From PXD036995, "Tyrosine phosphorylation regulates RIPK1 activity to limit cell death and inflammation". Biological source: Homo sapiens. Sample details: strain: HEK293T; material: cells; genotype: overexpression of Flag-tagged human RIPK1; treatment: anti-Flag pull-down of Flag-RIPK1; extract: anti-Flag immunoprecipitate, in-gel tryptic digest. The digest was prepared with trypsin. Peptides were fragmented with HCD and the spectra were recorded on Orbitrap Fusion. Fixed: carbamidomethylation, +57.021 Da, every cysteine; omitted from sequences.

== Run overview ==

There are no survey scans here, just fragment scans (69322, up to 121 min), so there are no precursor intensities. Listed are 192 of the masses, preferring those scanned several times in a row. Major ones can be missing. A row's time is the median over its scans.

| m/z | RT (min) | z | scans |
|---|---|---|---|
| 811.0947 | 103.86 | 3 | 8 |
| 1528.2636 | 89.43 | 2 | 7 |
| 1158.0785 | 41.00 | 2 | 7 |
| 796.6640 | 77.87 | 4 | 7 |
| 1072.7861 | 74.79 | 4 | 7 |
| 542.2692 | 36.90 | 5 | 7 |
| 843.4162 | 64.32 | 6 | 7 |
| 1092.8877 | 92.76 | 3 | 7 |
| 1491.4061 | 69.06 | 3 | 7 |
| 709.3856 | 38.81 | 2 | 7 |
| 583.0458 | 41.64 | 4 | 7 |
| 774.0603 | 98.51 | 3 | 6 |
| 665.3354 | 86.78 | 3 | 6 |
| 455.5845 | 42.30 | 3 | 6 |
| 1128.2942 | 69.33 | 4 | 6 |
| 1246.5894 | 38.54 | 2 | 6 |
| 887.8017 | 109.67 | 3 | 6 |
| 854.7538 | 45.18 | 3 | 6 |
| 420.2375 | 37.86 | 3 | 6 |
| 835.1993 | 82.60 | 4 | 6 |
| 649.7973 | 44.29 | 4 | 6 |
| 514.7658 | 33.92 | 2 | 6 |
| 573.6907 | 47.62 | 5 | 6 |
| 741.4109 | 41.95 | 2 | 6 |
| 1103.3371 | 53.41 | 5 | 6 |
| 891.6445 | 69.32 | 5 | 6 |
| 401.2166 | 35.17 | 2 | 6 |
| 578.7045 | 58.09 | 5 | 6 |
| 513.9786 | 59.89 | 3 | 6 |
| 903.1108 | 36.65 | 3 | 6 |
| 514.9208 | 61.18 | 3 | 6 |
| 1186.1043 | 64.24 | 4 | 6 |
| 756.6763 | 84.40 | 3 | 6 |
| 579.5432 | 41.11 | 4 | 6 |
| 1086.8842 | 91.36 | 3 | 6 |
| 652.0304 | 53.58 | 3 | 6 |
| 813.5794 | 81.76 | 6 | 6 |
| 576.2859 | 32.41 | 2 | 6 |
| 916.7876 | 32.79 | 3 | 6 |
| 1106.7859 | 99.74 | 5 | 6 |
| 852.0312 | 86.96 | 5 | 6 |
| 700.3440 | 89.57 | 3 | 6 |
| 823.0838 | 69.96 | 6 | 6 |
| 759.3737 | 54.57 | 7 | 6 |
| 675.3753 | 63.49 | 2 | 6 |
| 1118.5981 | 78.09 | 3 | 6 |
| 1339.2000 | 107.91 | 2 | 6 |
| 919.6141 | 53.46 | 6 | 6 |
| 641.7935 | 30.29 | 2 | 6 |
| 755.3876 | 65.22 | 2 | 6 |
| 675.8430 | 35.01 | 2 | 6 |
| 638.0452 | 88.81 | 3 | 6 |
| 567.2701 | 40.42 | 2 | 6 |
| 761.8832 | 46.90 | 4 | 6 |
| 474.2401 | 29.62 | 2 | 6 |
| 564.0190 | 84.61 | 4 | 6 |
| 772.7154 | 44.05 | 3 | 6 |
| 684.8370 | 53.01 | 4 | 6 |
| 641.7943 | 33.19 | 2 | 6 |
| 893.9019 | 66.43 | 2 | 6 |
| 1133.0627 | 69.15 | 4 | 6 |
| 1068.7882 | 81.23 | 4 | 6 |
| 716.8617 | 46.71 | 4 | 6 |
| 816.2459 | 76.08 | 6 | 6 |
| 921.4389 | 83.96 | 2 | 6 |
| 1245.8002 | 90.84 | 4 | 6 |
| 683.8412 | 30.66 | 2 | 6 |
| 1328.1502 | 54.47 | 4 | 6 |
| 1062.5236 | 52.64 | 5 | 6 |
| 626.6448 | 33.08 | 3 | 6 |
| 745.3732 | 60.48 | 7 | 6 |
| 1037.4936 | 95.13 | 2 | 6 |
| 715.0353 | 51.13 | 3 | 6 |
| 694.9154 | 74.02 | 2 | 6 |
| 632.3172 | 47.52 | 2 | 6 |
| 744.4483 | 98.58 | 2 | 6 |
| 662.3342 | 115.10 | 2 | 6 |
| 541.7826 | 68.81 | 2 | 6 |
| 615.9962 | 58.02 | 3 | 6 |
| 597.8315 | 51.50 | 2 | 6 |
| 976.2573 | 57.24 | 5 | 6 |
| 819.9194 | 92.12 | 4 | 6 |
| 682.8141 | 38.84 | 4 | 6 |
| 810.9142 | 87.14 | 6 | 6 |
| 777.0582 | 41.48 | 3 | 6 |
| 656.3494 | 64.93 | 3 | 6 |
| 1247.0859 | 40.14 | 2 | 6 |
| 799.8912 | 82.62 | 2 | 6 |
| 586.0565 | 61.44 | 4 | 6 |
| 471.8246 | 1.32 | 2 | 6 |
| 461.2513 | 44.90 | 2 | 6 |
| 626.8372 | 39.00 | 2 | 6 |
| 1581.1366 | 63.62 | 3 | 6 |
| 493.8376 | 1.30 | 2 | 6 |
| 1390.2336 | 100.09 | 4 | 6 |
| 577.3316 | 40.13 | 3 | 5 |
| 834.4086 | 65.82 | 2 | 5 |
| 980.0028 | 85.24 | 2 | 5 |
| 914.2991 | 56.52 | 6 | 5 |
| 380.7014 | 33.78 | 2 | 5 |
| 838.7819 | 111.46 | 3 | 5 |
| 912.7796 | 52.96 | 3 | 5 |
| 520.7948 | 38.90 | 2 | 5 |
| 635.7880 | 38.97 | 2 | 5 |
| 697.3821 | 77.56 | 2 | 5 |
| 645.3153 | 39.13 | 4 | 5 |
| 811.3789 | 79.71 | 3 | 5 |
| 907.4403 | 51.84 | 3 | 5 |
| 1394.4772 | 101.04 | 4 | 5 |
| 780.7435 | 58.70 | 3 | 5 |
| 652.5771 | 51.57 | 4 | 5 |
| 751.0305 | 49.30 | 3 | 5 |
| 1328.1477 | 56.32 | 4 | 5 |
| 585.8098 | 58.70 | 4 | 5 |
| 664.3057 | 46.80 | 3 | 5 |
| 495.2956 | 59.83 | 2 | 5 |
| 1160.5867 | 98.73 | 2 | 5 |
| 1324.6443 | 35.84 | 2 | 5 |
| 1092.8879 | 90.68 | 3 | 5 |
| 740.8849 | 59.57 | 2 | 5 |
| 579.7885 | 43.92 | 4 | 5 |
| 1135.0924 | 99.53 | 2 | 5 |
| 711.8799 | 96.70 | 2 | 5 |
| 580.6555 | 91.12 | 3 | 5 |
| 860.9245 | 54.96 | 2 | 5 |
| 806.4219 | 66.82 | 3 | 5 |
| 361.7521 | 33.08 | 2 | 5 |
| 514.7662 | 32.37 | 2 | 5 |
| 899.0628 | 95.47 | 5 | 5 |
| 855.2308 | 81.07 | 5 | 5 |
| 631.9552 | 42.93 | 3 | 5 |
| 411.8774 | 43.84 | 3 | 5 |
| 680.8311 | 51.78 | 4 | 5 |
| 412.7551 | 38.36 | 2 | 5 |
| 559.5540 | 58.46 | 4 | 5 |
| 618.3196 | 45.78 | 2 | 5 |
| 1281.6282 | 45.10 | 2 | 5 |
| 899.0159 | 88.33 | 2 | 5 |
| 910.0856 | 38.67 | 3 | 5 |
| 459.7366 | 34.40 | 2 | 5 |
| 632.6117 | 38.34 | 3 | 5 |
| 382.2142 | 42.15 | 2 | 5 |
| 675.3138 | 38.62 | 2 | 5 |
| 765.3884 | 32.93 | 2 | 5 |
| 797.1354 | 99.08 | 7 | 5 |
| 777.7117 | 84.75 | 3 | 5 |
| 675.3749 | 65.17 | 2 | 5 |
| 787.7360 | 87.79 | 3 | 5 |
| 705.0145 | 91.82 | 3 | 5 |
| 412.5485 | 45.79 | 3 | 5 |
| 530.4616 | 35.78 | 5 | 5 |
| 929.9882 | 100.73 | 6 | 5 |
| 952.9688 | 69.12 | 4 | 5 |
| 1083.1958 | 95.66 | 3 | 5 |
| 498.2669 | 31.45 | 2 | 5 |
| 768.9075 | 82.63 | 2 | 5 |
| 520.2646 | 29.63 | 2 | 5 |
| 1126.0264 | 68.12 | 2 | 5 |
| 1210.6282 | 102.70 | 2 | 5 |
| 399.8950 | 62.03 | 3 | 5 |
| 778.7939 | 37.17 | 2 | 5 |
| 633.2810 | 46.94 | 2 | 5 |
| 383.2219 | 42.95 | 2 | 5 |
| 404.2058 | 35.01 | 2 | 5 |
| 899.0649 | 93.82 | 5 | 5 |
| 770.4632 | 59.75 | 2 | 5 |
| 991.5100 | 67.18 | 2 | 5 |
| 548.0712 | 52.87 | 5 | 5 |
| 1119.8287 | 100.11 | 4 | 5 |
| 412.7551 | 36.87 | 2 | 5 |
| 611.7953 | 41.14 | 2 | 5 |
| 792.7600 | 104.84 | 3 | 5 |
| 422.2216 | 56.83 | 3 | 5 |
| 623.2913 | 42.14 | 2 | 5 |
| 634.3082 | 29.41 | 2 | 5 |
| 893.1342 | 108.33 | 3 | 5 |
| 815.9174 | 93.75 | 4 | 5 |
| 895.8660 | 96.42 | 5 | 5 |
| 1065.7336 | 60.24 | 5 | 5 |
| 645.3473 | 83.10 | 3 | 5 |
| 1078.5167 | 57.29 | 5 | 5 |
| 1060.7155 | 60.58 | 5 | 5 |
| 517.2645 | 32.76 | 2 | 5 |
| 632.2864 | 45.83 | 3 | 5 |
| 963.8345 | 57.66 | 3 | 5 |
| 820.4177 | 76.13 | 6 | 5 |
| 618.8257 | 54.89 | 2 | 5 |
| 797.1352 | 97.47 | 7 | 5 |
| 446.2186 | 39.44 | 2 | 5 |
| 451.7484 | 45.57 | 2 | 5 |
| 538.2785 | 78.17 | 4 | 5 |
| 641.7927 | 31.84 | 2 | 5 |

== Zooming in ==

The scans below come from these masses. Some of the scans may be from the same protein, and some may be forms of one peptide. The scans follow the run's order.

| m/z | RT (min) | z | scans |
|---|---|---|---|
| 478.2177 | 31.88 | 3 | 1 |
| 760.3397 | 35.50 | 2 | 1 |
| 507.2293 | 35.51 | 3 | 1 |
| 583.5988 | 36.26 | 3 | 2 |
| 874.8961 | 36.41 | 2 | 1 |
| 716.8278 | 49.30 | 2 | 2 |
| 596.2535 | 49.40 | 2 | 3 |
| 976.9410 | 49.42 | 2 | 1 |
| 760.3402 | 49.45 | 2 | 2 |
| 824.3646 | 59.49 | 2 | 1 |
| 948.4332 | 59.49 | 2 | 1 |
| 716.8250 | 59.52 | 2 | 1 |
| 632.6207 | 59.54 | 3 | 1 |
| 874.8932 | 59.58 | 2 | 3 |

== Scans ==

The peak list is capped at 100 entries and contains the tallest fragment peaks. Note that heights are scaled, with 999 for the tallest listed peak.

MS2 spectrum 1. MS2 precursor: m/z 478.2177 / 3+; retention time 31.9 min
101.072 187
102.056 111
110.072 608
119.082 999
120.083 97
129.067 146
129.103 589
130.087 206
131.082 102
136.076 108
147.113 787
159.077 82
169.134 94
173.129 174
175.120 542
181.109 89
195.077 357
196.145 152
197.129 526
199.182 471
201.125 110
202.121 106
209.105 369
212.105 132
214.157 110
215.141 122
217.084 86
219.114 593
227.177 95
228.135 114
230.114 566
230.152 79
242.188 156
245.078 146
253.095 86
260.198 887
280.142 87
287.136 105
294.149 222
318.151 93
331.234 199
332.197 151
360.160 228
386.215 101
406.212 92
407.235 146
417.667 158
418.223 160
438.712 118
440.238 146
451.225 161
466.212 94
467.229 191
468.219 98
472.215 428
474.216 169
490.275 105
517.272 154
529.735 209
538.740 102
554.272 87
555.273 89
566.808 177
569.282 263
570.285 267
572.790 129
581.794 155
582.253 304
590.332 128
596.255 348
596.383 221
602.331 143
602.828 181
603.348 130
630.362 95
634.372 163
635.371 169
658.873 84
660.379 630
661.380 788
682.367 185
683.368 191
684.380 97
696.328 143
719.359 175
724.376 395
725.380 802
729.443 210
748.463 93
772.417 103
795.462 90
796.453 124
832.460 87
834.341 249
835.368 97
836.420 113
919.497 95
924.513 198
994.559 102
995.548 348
Shortlist:
1) QIDEIDHDYER (99%)
From: Receptor-interacting serine/threonine-protein kinase 1 (RIPK1, Q13546)
Annotated peaks:
101.072: a1
102.056: immonium E
110.072: immonium H
136.076: immonium Y
175.120: y1
214.157: a2
287.136: y2-17
360.160: y5^2+
467.229: y3
472.215: precursor-18^3+
474.216: y7^2+
529.735: y8-18^2+
538.740: y8^2+
582.253: y4
596.255: y9^2+
696.328: b6-18
834.341: y6

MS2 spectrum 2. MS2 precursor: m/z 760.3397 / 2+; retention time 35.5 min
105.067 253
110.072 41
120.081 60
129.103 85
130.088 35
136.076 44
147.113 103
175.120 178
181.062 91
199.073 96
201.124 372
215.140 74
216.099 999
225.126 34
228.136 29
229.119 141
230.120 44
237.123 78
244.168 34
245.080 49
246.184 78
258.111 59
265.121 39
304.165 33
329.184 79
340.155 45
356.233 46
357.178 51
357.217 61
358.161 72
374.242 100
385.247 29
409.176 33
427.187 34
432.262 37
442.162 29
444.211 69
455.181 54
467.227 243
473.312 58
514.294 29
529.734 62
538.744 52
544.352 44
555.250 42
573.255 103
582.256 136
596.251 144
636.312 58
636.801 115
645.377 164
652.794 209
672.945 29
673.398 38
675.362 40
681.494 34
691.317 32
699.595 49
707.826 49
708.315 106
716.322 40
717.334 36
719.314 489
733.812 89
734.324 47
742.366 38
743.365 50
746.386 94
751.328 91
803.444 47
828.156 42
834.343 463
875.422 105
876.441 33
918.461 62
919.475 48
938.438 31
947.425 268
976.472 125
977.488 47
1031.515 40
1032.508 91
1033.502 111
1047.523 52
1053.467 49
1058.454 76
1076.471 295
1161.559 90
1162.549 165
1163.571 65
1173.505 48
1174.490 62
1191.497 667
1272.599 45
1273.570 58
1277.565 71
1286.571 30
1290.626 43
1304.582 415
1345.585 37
Compared with scan 1, this peptide measures about 87.03 Da heavier. Recurring here: that scan's y1, y3, y4, y6, y8^2+ and y9^2+.
Shortlist:
1) SQIDEIDHDYER (99%)
From: Receptor-interacting serine/threonine-protein kinase 1 (RIPK1, Q13546)
Annotated peaks:
110.072: immonium H
136.076: immonium Y
175.120: y1
199.073: b2-17
201.124: int(ID-28)
216.099: b2
229.119: int(ID)
245.080: int(DE)
304.165: y2
329.184: b3
340.155: int(IDE-18)
357.178: int(QID)
358.161: int(IDE)
427.187: b4-17
444.211: b4
467.227: y3
529.734: y8-18^2+
538.744: y8^2+
555.250: b5-18
573.255: b5
582.256: y4
596.251: y9^2+
652.794: y10^2+
707.826: y11-18^2+
708.315: y11-17^2+
719.314: y5
751.328: precursor-18^2+
834.343: y6
947.425: y7
1058.454: y8-18
1076.471: y8
1191.497: y9
1286.571: y10-18
1304.582: y10

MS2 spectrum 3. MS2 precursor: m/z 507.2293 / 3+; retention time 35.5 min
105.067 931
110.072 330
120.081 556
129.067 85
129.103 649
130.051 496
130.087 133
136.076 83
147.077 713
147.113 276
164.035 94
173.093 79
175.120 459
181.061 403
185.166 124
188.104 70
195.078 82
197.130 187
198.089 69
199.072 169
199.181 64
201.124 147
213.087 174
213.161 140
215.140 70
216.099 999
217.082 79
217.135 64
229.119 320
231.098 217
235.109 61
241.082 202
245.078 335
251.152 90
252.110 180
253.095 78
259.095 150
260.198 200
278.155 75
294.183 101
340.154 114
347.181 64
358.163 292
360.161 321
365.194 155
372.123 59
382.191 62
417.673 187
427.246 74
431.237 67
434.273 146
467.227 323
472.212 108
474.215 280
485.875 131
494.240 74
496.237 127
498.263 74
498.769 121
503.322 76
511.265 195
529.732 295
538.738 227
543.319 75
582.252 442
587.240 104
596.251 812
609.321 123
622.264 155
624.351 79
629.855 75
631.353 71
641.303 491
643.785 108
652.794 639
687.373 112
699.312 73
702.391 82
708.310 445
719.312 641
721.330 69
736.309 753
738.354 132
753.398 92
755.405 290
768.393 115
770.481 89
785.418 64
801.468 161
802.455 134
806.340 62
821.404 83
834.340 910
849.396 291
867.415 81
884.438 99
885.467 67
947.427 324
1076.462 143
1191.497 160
Same neutral mass as scan 2, at another charge and at about the same time. Recurring here: that scan's y5, y6, y7, y8, y8^2+, y9, y9^2+ and y10^2+.
Shortlist:
1) SQIDEIDHDYER (99%)
From: Receptor-interacting serine/threonine-protein kinase 1 (RIPK1, Q13546)
Annotated peaks:
110.072: immonium H
136.076: immonium Y
175.120: y1
188.104: a2
198.089: b2-18
199.072: b2-17
216.099: b2
340.154: int(IDE-18)
358.163: int(IDE)
360.161: y5^2+
417.673: y6^2+
467.227: y3
474.215: y7^2+
529.732: y8-18^2+
538.738: y8^2+
582.252: y4
587.240: y9-18^2+
596.251: y9^2+
643.785: y10-18^2+
652.794: y10^2+
708.310: y11-17^2+
719.312: y5
834.340: y6
947.427: y7
1076.462: y8
1191.497: y9

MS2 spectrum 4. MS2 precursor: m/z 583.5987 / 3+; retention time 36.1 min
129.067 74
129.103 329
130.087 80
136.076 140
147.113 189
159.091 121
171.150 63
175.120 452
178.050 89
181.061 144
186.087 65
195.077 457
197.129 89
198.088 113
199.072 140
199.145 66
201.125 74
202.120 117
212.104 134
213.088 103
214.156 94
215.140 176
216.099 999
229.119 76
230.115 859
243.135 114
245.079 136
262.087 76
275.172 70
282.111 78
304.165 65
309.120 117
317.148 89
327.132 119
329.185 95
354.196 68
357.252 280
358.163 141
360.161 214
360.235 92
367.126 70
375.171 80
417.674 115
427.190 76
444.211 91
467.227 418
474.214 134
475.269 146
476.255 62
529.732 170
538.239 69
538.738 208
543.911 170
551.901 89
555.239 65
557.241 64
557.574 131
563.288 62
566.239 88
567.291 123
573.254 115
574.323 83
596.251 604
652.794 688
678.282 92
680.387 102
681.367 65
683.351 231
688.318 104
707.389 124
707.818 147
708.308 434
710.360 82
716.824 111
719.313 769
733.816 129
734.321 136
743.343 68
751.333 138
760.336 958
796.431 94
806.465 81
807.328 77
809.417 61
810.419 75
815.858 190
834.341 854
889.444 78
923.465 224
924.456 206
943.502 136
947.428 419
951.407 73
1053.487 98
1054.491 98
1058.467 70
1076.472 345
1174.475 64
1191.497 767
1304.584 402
Relative to scan 3, the neutral mass is about 229.11 Da heavier. Shared peaks include scan 3's y6^2+, y7, y7^2+, y8, y8^2+, y9, y9^2+ and y10^2+.
Shortlist:
1) TQSQIDEIDHDYER (99%)
From: Receptor-interacting serine/threonine-protein kinase 1 (RIPK1, Q13546)
Annotated peaks:
136.076: immonium Y
175.120: y1
198.088: int(QS-18)
201.125: int(ID-28)
202.120: a2
212.104: b2-18
213.088: b2-17
215.140: int(EI-28)
216.099: int(QS)
229.119: int(ID)
230.115: b2
243.135: int(EI)
245.079: int(DE)
304.165: y2
317.148: b3
329.185: int(SQI)
358.163: int(IDE)
360.161: y5^2+
417.674: y6^2+
444.211: int(SQID)
467.227: y3
474.214: y7^2+
529.732: y8-18^2+
538.738: y8^2+
596.251: y9^2+
652.794: y10^2+
707.818: y11-18^2+
708.308: y11-17^2+
716.824: y11^2+
719.313: y5
751.333: y12-18^2+
760.336: y12^2+
815.858: y13-17^2+
834.341: y6
947.428: y7
1058.467: y8-18
1076.472: y8
1174.475: y9-17
1191.497: y9
1304.584: y10

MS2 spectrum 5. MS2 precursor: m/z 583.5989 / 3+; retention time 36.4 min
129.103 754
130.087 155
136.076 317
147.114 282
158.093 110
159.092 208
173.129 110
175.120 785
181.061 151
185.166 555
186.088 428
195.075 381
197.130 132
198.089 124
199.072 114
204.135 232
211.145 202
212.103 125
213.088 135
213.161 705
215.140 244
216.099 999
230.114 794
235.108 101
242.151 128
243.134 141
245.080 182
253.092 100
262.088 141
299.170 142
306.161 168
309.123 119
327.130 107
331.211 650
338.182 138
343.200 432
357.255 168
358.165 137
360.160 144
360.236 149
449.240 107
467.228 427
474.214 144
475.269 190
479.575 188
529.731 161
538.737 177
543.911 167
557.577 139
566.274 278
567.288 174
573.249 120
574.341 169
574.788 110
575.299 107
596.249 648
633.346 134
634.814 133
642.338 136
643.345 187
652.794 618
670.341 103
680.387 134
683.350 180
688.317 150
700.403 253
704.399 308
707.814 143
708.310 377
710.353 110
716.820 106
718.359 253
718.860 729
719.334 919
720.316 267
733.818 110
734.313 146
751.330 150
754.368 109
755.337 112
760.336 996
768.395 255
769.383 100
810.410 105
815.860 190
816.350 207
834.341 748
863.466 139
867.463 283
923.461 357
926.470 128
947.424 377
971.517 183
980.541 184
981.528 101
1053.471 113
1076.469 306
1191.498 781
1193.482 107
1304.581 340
Same precursor as scan 4 and at about the same time. Recurring here: that scan's y8, y8^2+, y9, y9^2+, y10, y10^2+, y11^2+ and y12^2+.
Shortlist:
1) TQSQIDEIDHDYER (99%)
From: Receptor-interacting serine/threonine-protein kinase 1 (RIPK1, Q13546)
Annotated peaks:
136.076: immonium Y
158.093: y1-17
175.120: y1
212.103: b2-18
213.088: b2-17
230.114: b2
358.165: int(IDE)
360.160: y5^2+
467.228: y3
474.214: y7^2+
529.731: y8-18^2+
538.737: y8^2+
596.249: y9^2+
652.794: y10^2+
707.814: y11-18^2+
708.310: y11-17^2+
716.820: y11^2+
751.330: y12-18^2+
760.336: y12^2+
815.860: y13-17^2+
834.341: y6
947.424: y7
1076.469: y8
1191.498: y9
1304.581: y10

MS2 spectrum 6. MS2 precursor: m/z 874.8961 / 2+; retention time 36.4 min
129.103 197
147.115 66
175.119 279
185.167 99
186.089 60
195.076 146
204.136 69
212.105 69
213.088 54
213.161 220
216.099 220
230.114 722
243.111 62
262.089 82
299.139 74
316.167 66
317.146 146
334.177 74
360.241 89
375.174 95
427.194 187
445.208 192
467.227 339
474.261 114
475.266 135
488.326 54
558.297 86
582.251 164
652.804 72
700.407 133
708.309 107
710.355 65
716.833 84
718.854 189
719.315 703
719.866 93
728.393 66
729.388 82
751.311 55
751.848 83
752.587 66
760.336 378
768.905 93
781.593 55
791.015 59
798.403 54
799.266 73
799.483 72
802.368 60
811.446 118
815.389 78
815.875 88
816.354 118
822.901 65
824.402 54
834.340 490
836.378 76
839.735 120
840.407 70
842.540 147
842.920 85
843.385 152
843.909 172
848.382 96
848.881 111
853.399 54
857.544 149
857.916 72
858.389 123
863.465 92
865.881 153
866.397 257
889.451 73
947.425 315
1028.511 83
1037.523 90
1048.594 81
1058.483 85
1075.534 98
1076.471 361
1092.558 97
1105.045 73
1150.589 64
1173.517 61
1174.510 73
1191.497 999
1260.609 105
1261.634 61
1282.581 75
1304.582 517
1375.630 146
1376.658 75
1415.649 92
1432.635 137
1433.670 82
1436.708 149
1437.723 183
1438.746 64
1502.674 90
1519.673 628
Same neutral mass as scan 5, at another charge and at about the same time. Recurring here: scan 5's y3, y6, y7, y8, y9, y10, y11^2+ and y12^2+.
Shortlist:
1) TQSQIDEIDHDYER (99%)
From: Receptor-interacting serine/threonine-protein kinase 1 (RIPK1, Q13546)
Annotated peaks:
175.119: y1
212.105: b2-18
213.088: b2-17
216.099: int(QS)
230.114: b2
299.139: b3-18
317.146: b3
427.194: b4-18
445.208: b4
467.227: y3
558.297: b5
582.251: y4
708.309: y11-17^2+
716.833: y11^2+
719.315: y5
760.336: y12^2+
802.368: b7
834.340: y6
865.881: precursor-18^2+
947.425: y7
1076.471: y8
1191.497: y9
1304.582: y10
1432.635: y11
1519.673: y12

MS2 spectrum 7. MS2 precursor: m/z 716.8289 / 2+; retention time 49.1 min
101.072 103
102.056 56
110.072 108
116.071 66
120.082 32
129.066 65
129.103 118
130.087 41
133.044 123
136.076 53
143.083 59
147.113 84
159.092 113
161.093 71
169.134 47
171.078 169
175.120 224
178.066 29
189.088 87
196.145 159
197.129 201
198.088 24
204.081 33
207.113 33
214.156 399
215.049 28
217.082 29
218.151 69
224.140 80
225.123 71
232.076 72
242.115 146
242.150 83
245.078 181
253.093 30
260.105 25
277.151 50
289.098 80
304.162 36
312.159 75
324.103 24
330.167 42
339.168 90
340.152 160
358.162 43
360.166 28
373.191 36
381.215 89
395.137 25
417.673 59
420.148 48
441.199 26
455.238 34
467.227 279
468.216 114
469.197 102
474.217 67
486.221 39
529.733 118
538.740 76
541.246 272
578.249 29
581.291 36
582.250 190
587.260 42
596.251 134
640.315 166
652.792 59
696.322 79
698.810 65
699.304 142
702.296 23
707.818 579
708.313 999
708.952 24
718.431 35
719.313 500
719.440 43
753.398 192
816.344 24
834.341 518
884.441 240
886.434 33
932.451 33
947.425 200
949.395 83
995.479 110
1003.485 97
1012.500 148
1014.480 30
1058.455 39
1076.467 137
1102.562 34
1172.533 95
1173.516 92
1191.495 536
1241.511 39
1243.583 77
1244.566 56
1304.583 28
Same neutral mass as scan 1, at another charge, but 17 min later. Recurring here: that scan's y1, y3, y4, y6, y7^2+, y8^2+ and y9^2+.
Shortlist:
1) QIDEIDHDYER (99%)
From: Receptor-interacting serine/threonine-protein kinase 1 (RIPK1, Q13546)
Annotated peaks:
101.072: a1
102.056: immonium E
110.072: immonium H
136.076: immonium Y
175.120: y1
214.156: a2
217.082: int(DE-28)
224.140: b2-18
225.123: b2-17
242.150: b2
245.078: int(DE)
253.093: int(DH)
304.162: y2
339.168: b3-18
340.152: b3-17
358.162: int(IDE)
417.673: y6^2+
467.227: y3
468.216: b4-18
469.197: b4-17
474.217: y7^2+
486.221: b4
529.733: y8-18^2+
538.740: y8^2+
581.291: b5-18
582.250: y4
596.251: y9^2+
652.792: y10^2+
696.322: b6-18
707.818: precursor-18^2+
708.313: precursor-17^2+
719.313: y5
834.341: y6
947.425: y7
949.395: b8-17
1058.455: y8-18
1076.467: y8
1191.495: y9
1241.511: b10-17
1304.583: y10

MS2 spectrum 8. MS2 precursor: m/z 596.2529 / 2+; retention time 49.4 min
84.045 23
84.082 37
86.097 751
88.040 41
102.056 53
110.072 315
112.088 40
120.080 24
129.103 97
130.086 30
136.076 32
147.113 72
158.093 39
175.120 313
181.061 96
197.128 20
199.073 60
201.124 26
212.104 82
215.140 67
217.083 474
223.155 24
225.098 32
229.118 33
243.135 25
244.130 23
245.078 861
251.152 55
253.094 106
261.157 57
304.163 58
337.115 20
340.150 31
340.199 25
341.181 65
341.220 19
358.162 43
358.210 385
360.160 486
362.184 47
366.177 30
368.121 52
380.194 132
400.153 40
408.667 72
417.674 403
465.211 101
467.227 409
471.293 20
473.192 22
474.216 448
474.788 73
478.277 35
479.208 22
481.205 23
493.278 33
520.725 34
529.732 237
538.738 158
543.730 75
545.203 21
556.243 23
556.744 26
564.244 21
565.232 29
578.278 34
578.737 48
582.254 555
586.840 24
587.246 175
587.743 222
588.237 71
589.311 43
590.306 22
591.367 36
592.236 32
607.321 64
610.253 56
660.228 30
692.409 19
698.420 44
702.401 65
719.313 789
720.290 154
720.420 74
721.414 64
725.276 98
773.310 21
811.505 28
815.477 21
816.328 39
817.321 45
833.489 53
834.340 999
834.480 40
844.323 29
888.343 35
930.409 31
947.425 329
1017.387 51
Compared with scan 1, the neutral mass is about 241.14 Da lighter. Shared peaks include that scan's y1, y3, y4, y5^2+, y6, y7^2+ and y8^2+.
Shortlist:
1) DEIDHDYER (99%)
From: Receptor-interacting serine/threonine-protein kinase 1 (RIPK1, Q13546)
Annotated peaks:
84.045: immonium E-18
86.097: immonium L/I
88.040: a1
102.056: immonium E
110.072: immonium H
112.088: immonium R-17
136.076: immonium Y
158.093: y1-17
175.120: y1
201.124: int(ID-28)
215.140: int(EI-28)
217.083: a2
225.098: int(DH-28)
229.118: int(ID)
243.135: int(EI)
245.078: b2
253.094: int(DH)
304.163: y2
340.150: b3-18
358.162: b3
360.160: y5^2+
366.177: int(IDH)
368.121: int(DHD)
408.667: y6-18^2+
417.674: y6^2+
465.211: y7-18^2+
467.227: y3
473.192: b4
474.216: y7^2+
481.205: int(IDHD)
529.732: y8-18^2+
538.738: y8^2+
545.203: int(HDYE)
564.244: y4-18
565.232: y4-17
582.254: y4
587.246: precursor-18^2+
587.743: precursor-17^2+
592.236: b5-18
610.253: b5
719.313: y5
725.276: b6
816.328: y6-18
817.321: y6-17
834.340: y6
888.343: b7
947.425: y7
1017.387: b8

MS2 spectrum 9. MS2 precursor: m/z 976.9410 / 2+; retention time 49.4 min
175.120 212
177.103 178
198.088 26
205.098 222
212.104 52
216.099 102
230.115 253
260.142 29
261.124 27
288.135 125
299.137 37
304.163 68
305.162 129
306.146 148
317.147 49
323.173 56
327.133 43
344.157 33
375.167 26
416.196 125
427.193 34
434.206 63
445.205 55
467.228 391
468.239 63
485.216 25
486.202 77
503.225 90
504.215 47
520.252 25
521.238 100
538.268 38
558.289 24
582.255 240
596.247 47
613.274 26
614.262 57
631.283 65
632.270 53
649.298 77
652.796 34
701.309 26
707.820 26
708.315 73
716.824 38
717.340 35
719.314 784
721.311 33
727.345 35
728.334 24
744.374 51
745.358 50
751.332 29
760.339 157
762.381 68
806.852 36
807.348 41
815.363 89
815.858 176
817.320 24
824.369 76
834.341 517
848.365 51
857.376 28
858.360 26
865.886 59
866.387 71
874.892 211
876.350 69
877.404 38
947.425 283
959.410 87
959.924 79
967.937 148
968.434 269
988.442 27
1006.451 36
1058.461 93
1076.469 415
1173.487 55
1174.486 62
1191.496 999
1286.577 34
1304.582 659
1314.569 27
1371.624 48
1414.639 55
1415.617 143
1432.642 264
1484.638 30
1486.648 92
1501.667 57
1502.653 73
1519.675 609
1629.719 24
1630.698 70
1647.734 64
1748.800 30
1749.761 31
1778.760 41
Relative to scan 6, the neutral mass is about 204.09 Da heavier. Shared peaks include scan 6's y7, y8, y9, y10, y11, y11^2+, y12 and y12^2+. Shifted by that mass: scan 6's b2 to 434.206 (b4 here), b3 to 521.238 (b5 here), b4 to 649.298 (b6 here), b5 to 762.381 (b7 here), b7 to 1006.451 (b9 here).
Shortlist:
1) GFTQSQIDEIDHDYER (99%)
From: Receptor-interacting serine/threonine-protein kinase 1 (RIPK1, Q13546)
Annotated peaks:
175.120: y1
177.103: a2
198.088: int(QS-18)
205.098: b2
212.104: int(TQ-18)
216.099: int(QS)
230.115: int(TQ)
288.135: b3-18
299.137: int(TQS-18)
304.163: y2
306.146: b3
317.147: int(TQS)
344.157: int(QSQ)
416.196: b4-18
434.206: b4
445.205: int(TQSQ)
467.228: y3
503.225: b5-18
504.215: b5-17
521.238: b5
582.255: y4
596.247: y9^2+
631.283: b6-18
632.270: b6-17
649.298: b6
652.796: y10^2+
701.309: y5-18
707.820: y11-18^2+
708.315: y11-17^2+
716.824: y11^2+
719.314: y5
744.374: b7-18
745.358: b7-17
751.332: y12-18^2+
760.339: y12^2+
762.381: b7
815.363: y13-18^2+
815.858: y13-17^2+
817.320: y6-17
824.369: y13^2+
834.341: y6
865.886: y14-18^2+
866.387: y14-17^2+
874.892: y14^2+
877.404: b8
947.425: y7
967.937: precursor-18^2+
968.434: precursor-17^2+
988.442: b9-18
1006.451: b9
1058.461: y8-18
1076.469: y8
1173.487: y9-18
1174.486: y9-18 13C
1191.496: y9
1286.577: y10-18
1304.582: y10
1371.624: b12
1414.639: y11-18
1415.617: y11-17
1432.642: y11
1486.648: b13
1501.667: y12-18
1502.653: y12-17
1519.675: y12
1629.719: y13-18
1630.698: y13-17
1647.734: y13
1778.760: b15

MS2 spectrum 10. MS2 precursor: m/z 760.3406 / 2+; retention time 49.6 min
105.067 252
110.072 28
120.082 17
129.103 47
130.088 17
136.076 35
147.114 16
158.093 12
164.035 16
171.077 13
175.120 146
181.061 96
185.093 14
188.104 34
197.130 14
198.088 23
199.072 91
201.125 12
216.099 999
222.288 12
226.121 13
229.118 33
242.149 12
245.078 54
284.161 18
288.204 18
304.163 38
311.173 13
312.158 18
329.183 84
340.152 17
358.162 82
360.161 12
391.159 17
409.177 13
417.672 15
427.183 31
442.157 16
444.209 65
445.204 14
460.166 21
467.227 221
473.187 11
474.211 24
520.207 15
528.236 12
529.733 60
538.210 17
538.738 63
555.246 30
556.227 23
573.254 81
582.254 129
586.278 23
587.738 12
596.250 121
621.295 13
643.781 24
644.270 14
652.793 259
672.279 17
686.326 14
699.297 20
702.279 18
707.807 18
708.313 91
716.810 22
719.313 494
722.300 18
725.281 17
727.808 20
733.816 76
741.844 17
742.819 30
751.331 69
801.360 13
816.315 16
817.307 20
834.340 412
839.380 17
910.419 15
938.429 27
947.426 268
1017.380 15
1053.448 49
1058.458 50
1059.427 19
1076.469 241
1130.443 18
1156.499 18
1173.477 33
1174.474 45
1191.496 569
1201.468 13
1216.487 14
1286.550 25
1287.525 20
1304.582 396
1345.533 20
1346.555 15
Same neutral mass as scan 3, at another charge, but 14 min later. The peaks in common include that scan's y6^2+, y7, y7^2+, y8, y8^2+, y9, y9^2+ and y10^2+.
Shortlist:
1) SQIDEIDHDYER (99%)
From: Receptor-interacting serine/threonine-protein kinase 1 (RIPK1, Q13546)
Annotated peaks:
110.072: immonium H
136.076: immonium Y
158.093: y1-17
175.120: y1
188.104: a2
198.088: b2-18
199.072: b2-17
201.125: int(ID-28)
216.099: b2
229.118: int(ID)
242.149: int(QI)
245.078: int(DE)
304.163: y2
311.173: b3-18
312.158: b3-17
329.183: b3
340.152: int(IDE-18)
358.162: int(IDE)
417.672: y6^2+
427.183: b4-17
444.209: b4
467.227: y3
473.187: int(DEID)
474.211: y7^2+
529.733: y8-18^2+
538.738: y8^2+
555.246: b5-18
556.227: b5-17
573.254: b5
582.254: y4
587.738: y9-17^2+
596.250: y9^2+
643.781: y10-18^2+
652.793: y10^2+
702.279: y5-17
708.313: y11-17^2+
719.313: y5
751.331: precursor-18^2+
801.360: b7
817.307: y6-17
834.340: y6
938.429: b8
947.426: y7
1053.448: b9
1058.458: y8-18
1076.469: y8
1173.477: y9-18
1174.474: y9-17
1191.496: y9
1304.582: y10

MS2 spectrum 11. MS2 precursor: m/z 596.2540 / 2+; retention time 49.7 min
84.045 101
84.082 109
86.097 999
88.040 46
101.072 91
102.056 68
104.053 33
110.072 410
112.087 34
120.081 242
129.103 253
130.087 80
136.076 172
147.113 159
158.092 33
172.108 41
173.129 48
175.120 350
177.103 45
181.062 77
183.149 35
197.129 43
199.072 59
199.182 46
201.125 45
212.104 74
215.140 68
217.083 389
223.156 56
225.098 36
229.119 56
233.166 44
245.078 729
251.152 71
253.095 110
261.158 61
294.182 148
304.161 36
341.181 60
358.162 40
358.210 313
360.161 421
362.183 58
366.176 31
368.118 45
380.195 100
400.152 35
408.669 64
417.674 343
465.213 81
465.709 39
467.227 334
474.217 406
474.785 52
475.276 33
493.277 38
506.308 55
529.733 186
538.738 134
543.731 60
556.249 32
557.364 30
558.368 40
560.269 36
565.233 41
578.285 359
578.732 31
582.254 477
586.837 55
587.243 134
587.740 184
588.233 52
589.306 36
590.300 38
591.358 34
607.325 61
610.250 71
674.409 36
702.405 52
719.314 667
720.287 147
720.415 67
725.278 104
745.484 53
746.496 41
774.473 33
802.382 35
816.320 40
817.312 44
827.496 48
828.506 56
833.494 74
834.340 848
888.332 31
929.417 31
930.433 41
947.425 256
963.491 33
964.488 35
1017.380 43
Same precursor as scan 8 and at about the same time. Shared peaks include that scan's y4, y5, y5^2+, y6, y6^2+, y7, y7^2+ and y8^2+.
Shortlist:
1) DEIDHDYER (99%)
From: Receptor-interacting serine/threonine-protein kinase 1 (RIPK1, Q13546)
Annotated peaks:
84.045: immonium E-18
86.097: immonium L/I
88.040: a1
102.056: immonium E
110.072: immonium H
112.087: immonium R-17
136.076: immonium Y
158.092: y1-17
175.120: y1
201.125: int(ID-28)
217.083: a2
225.098: int(DH-28)
229.119: int(ID)
245.078: b2
253.095: int(DH)
304.161: y2
358.162: b3
360.161: y5^2+
366.176: int(IDH)
368.118: int(DHD)
408.669: y6-18^2+
417.674: y6^2+
465.213: y7-18^2+
467.227: y3
474.217: y7^2+
529.733: y8-18^2+
538.738: y8^2+
565.233: y4-17
582.254: y4
587.243: precursor-18^2+
587.740: precursor-17^2+
610.250: b5
719.314: y5
725.278: b6
817.312: y6-17
834.340: y6
888.332: b7
929.417: y7-18
947.425: y7
1017.380: b8

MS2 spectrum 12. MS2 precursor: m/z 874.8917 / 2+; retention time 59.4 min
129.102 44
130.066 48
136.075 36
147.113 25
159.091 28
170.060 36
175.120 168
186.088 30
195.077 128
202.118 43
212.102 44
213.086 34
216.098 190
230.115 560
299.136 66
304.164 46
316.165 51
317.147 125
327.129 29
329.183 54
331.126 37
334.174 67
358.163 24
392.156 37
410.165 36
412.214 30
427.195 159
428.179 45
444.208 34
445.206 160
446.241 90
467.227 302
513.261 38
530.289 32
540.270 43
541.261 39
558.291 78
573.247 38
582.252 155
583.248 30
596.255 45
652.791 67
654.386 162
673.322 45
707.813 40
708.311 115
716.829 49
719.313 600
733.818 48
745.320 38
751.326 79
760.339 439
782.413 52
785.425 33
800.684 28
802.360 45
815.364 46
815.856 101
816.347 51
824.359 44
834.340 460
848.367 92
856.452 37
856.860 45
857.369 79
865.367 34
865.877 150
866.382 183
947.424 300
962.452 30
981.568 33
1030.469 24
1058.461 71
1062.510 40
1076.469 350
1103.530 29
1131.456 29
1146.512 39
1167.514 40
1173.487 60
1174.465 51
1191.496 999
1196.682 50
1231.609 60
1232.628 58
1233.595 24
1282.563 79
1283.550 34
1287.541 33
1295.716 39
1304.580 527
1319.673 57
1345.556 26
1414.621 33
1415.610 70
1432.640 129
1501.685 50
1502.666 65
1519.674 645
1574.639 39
Same neutral mass as scan 4, at another charge, but 23 min later. The peaks in common include scan 4's y7, y8, y9, y9^2+, y10, y10^2+, y11^2+ and y12^2+.
Shortlist:
1) TQSQIDEIDHDYER (99%)
From: Receptor-interacting serine/threonine-protein kinase 1 (RIPK1, Q13546)
Annotated peaks:
136.075: immonium Y
175.120: y1
202.118: a2
212.102: b2-18
213.086: b2-17
216.098: int(QS)
230.115: b2
299.136: b3-18
304.164: y2
317.147: b3
329.183: int(SQI)
358.163: int(IDE)
427.195: b4-18
428.179: b4-17
444.208: int(SQID)
445.206: b4
467.227: y3
541.261: b5-17
558.291: b5
582.252: y4
596.255: y9^2+
652.791: y10^2+
673.322: b6
707.813: y11-18^2+
708.311: y11-17^2+
716.829: y11^2+
719.313: y5
760.339: y12^2+
802.360: b7
815.364: y13-18^2+
815.856: y13-17^2+
834.340: y6
866.382: precursor-17^2+
947.424: y7
1030.469: b9
1058.461: y8-18
1076.469: y8
1173.487: y9-18
1174.465: y9-17
1191.496: y9
1282.563: b11
1304.580: y10
1414.621: y11-18
1415.610: y11-17
1432.640: y11
1519.674: y12

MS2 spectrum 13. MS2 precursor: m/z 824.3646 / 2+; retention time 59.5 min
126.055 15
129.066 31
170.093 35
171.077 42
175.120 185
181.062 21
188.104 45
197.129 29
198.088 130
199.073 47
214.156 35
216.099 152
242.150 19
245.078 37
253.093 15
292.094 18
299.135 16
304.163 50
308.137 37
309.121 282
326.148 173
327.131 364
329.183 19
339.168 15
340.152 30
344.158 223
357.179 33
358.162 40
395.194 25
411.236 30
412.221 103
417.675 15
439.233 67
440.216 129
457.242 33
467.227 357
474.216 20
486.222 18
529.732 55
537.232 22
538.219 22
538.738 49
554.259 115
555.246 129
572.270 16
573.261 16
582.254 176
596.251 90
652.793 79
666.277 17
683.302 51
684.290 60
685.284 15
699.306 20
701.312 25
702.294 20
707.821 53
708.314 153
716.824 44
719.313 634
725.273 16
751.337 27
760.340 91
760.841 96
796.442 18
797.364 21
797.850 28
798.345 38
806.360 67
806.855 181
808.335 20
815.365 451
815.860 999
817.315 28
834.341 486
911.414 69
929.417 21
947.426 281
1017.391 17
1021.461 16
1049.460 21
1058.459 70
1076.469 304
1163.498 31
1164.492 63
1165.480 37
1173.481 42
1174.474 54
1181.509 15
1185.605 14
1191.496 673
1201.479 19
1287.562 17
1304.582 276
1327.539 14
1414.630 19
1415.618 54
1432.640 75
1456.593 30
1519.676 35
Relative to scan 12, the neutral mass is about 101.05 Da lighter. Shared peaks include scan 12's y9, y9^2+, y10, y10^2+, y11, y11^2+, y12 and y12^2+. Moved by the same mass: that scan's b3 to 216.099 (b2 here), b4 to 344.158 (b3 here), b5 to 457.242 (b4 here), b6 to 572.270 (b5 here), b7 to 701.312 (b6 here).
Shortlist:
1) QSQIDEIDHDYER (99%)
From: Receptor-interacting serine/threonine-protein kinase 1 (RIPK1, Q13546)
Annotated peaks:
175.120: y1
188.104: a2
198.088: b2-18
199.073: b2-17
214.156: int(QI-28)
216.099: b2
242.150: int(QI)
245.078: int(DE)
253.093: int(DH)
304.163: y2
326.148: b3-18
327.131: b3-17
329.183: int(SQI)
340.152: int(IDE-18)
344.158: b3
357.179: int(QID)
358.162: int(IDE)
417.675: y6^2+
439.233: b4-18
440.216: b4-17
457.242: b4
467.227: y3
474.216: y7^2+
486.222: int(QIDE)
529.732: y8-18^2+
538.738: y8^2+
554.259: b5-18
555.246: b5-17
572.270: b5
582.254: y4
596.251: y9^2+
652.793: y10^2+
683.302: b6-18
684.290: b6-17
701.312: b6
702.294: y5-17
707.821: y11-18^2+
708.314: y11-17^2+
716.824: y11^2+
719.313: y5
751.337: y12-18^2+
760.340: y12^2+
760.841: y12^2+ 13C
797.364: b7-17
815.365: precursor-18^2+
815.860: precursor-17^2+
817.315: y6-17
834.341: y6
911.414: b8-18
929.417: b8
947.426: y7
1049.460: b9-17
1058.459: y8-18
1076.469: y8
1163.498: b10-18
1164.492: b10-17
1173.481: y9-18
1174.474: y9-17
1181.509: b10
1191.496: y9
1287.562: y10-17
1304.582: y10
1327.539: b11-17
1414.630: y11-18
1415.618: y11-17
1432.640: y11
1456.593: b12-17
1519.676: y12

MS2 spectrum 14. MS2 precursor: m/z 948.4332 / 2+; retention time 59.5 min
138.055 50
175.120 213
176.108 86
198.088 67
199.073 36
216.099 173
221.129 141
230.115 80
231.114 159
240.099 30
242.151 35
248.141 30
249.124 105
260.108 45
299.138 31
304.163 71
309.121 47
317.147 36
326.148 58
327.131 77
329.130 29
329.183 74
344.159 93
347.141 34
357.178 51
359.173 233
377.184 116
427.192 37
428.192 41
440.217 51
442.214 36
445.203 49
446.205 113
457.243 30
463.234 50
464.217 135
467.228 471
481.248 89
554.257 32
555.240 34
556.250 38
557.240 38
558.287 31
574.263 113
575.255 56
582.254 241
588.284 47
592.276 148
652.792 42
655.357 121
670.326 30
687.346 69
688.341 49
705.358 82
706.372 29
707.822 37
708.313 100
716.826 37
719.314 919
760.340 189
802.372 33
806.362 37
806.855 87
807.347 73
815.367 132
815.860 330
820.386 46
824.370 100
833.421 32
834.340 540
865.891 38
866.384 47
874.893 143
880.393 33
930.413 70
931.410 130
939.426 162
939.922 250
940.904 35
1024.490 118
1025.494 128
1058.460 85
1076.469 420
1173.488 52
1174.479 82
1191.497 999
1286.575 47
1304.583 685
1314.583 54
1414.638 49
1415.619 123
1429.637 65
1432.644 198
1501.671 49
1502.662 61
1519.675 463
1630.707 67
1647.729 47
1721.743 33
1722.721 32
Against scan 9, this peptide measures about 57.02 Da lighter. Recurring here: scan 9's y10^2+, y11, y11^2+, y12, y12^2+, y13, y13^2+ and y14^2+. Moved by the same mass: scan 9's b3 to 249.124 (b2 here), b4 to 377.184 (b3 here), b5 to 464.217 (b4 here), b6 to 592.276 (b5 here), b7 to 705.358 (b6 here).
Shortlist:
1) FTQSQIDEIDHDYER (99%)
From: Receptor-interacting serine/threonine-protein kinase 1 (RIPK1, Q13546)
Annotated peaks:
175.120: y1
198.088: int(QS-18)
216.099: int(QS)
221.129: a2
230.115: int(TQ)
231.114: b2-18
242.151: int(QI)
249.124: b2
299.138: int(TQS-18)
304.163: y2
317.147: int(TQS)
326.148: int(QSQ-18)
329.183: int(SQI)
344.159: int(QSQ)
357.178: int(QID)
359.173: b3-18
377.184: b3
445.203: int(TQSQ)
446.205: b4-18
457.243: int(QSQI)
464.217: b4
467.228: y3
574.263: b5-18
575.255: b5-17
582.254: y4
592.276: b5
652.792: y10^2+
687.346: b6-18
688.341: b6-17
705.358: b6
707.822: y11-18^2+
708.313: y11-17^2+
716.826: y11^2+
719.314: y5
760.340: y12^2+
802.372: b7-18
815.367: y13-18^2+
815.860: y13-17^2+
820.386: b7
824.370: y13^2+
834.340: y6
865.891: y14-18^2+
866.384: y14-17^2+
874.893: y14^2+
939.426: precursor-18^2+
939.922: precursor-17^2+
1058.460: y8-18
1076.469: y8
1173.488: y9-18
1174.479: y9-17
1191.497: y9
1286.575: y10-18
1304.583: y10
1414.638: y11-18
1415.619: y11-17
1429.637: b12
1432.644: y11
1501.671: y12-18
1502.662: y12-18 13C
1519.675: y12
1630.707: y13-17
1647.729: y13
1721.743: b14

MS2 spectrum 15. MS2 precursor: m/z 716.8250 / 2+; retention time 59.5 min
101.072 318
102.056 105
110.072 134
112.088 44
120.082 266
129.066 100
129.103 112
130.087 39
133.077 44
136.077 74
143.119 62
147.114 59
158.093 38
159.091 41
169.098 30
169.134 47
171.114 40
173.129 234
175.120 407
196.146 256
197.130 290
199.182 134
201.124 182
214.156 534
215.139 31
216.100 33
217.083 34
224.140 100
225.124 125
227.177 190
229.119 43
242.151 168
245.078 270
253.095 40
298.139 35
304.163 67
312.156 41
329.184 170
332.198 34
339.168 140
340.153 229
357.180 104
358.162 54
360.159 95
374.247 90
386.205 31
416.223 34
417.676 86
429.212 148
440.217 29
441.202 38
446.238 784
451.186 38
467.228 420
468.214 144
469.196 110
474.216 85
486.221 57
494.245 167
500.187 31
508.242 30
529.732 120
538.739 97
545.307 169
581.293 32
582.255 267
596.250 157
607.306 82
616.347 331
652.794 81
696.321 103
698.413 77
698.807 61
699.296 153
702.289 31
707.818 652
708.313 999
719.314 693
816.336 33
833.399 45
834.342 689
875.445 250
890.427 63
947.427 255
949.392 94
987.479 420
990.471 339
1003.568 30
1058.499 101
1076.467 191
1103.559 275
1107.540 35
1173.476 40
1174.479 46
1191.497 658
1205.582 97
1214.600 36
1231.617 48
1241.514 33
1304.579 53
Same neutral mass as scan 1, at another charge, but 28 min later. The peaks in common include scan 1's y1, y3, y4, y5^2+, y6, y7^2+, y8^2+ and y9^2+.
Shortlist:
1) QIDEIDHDYER (99%)
From: Receptor-interacting serine/threonine-protein kinase 1 (RIPK1, Q13546)
Annotated peaks:
101.072: a1
102.056: immonium E
110.072: immonium H
112.088: immonium R-17
136.077: immonium Y
158.093: y1-17
175.120: y1
201.124: int(ID-28)
214.156: a2
217.083: int(DE-28)
224.140: b2-18
225.124: b2-17
229.119: int(ID)
242.151: b2
245.078: int(DE)
253.095: int(DH)
304.163: y2
329.184: a3
339.168: b3-18
340.153: b3-17
357.180: b3
358.162: int(IDE)
360.159: y5^2+
417.676: y6^2+
467.228: y3
468.214: b4-18
469.196: b4-17
474.216: y7^2+
486.221: b4
529.732: y8-18^2+
538.739: y8^2+
581.293: b5-18
582.255: y4
596.250: y9^2+
652.794: y10^2+
696.321: b6-18
702.289: y5-17
707.818: precursor-18^2+
708.313: precursor-17^2+
719.314: y5
816.336: y6-18
834.342: y6
947.427: y7
949.392: b8-17
1076.467: y8
1173.476: y9-18
1174.479: y9-17
1191.497: y9
1241.514: b10-17
1304.579: y10

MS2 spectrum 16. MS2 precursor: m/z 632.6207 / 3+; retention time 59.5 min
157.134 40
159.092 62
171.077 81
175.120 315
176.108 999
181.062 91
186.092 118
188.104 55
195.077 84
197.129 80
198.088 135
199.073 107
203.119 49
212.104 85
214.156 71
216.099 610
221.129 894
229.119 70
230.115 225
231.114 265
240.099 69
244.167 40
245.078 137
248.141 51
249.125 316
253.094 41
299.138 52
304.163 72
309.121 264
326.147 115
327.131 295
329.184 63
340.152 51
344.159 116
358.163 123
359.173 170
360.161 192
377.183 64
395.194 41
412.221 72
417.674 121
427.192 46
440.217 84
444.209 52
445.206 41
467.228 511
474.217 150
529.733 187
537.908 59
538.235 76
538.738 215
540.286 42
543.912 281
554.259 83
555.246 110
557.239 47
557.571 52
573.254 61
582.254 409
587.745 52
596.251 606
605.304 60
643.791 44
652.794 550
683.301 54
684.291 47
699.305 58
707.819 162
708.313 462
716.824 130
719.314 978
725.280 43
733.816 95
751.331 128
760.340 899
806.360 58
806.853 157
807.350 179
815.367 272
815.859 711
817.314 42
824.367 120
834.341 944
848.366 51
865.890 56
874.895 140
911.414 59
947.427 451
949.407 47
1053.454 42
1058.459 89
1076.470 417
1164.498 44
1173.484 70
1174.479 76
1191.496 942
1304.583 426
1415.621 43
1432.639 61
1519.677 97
Same neutral mass as scan 14, in a different charge state and at about the same time. Shared peaks include scan 14's y10, y10^2+, y11, y11^2+, y12, y12^2+, y13^2+ and y14^2+.
Shortlist:
1) FTQSQIDEIDHDYER (99%)
From: Receptor-interacting serine/threonine-protein kinase 1 (RIPK1, Q13546)
Annotated peaks:
175.120: y1
188.104: int(QS-28)
198.088: int(QS-18)
212.104: int(TQ-18)
216.099: int(QS)
221.129: a2
229.119: int(ID)
230.115: int(TQ)
231.114: b2-18
245.078: int(DE)
249.125: b2
253.094: int(DH)
304.163: y2
326.147: int(QSQ-18)
329.184: int(SQI)
340.152: int(IDE-18)
344.159: int(QSQ)
358.163: int(IDE)
359.173: b3-18
360.161: y5^2+
377.183: b3
417.674: y6^2+
444.209: int(SQID)
445.206: int(TQSQ)
467.228: y3
474.217: y7^2+
529.733: y8-18^2+
538.738: y8^2+
582.254: y4
596.251: y9^2+
643.791: y10-18^2+
652.794: y10^2+
707.819: y11-18^2+
708.313: y11-17^2+
716.824: y11^2+
719.314: y5
751.331: y12-18^2+
760.340: y12^2+
815.367: y13-18^2+
815.859: y13-17^2+
817.314: y6-17
824.367: y13^2+
834.341: y6
865.890: y14-18^2+
874.895: y14^2+
947.427: y7
1058.459: y8-18
1076.470: y8
1173.484: y9-18
1174.479: y9-17
1191.496: y9
1304.583: y10
1415.621: y11-17
1432.639: y11
1519.677: y12

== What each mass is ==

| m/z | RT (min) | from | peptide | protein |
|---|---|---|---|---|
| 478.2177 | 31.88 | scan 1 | QIDEIDHDYER | RIPK1 |
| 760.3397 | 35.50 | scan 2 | SQIDEIDHDYER | RIPK1 |
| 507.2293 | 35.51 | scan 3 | SQIDEIDHDYER | RIPK1 |
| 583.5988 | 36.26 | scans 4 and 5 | TQSQIDEIDHDYER | RIPK1 |
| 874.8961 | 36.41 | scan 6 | TQSQIDEIDHDYER | RIPK1 |
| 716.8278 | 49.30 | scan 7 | QIDEIDHDYER | RIPK1 |
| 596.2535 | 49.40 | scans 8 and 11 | DEIDHDYER | RIPK1 |
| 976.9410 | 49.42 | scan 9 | GFTQSQIDEIDHDYER | RIPK1 |
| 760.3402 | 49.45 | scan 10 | SQIDEIDHDYER | RIPK1 |
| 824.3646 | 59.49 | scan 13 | QSQIDEIDHDYER | RIPK1 |
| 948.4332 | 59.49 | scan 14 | FTQSQIDEIDHDYER | RIPK1 |
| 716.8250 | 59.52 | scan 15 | QIDEIDHDYER | RIPK1 |
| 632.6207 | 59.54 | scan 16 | FTQSQIDEIDHDYER | RIPK1 |
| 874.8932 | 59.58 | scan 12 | TQSQIDEIDHDYER | RIPK1 |

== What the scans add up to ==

- Scans 1, 2, 3, 4, 5, 6, 7, 8, 9, 10, 11, 12, 13, 14, 15 and 16: 7 peptides of Receptor-interacting serine/threonine-protein kinase 1 (RIPK1, Q13546). These scans cover residues 606-621 of its 671 residues.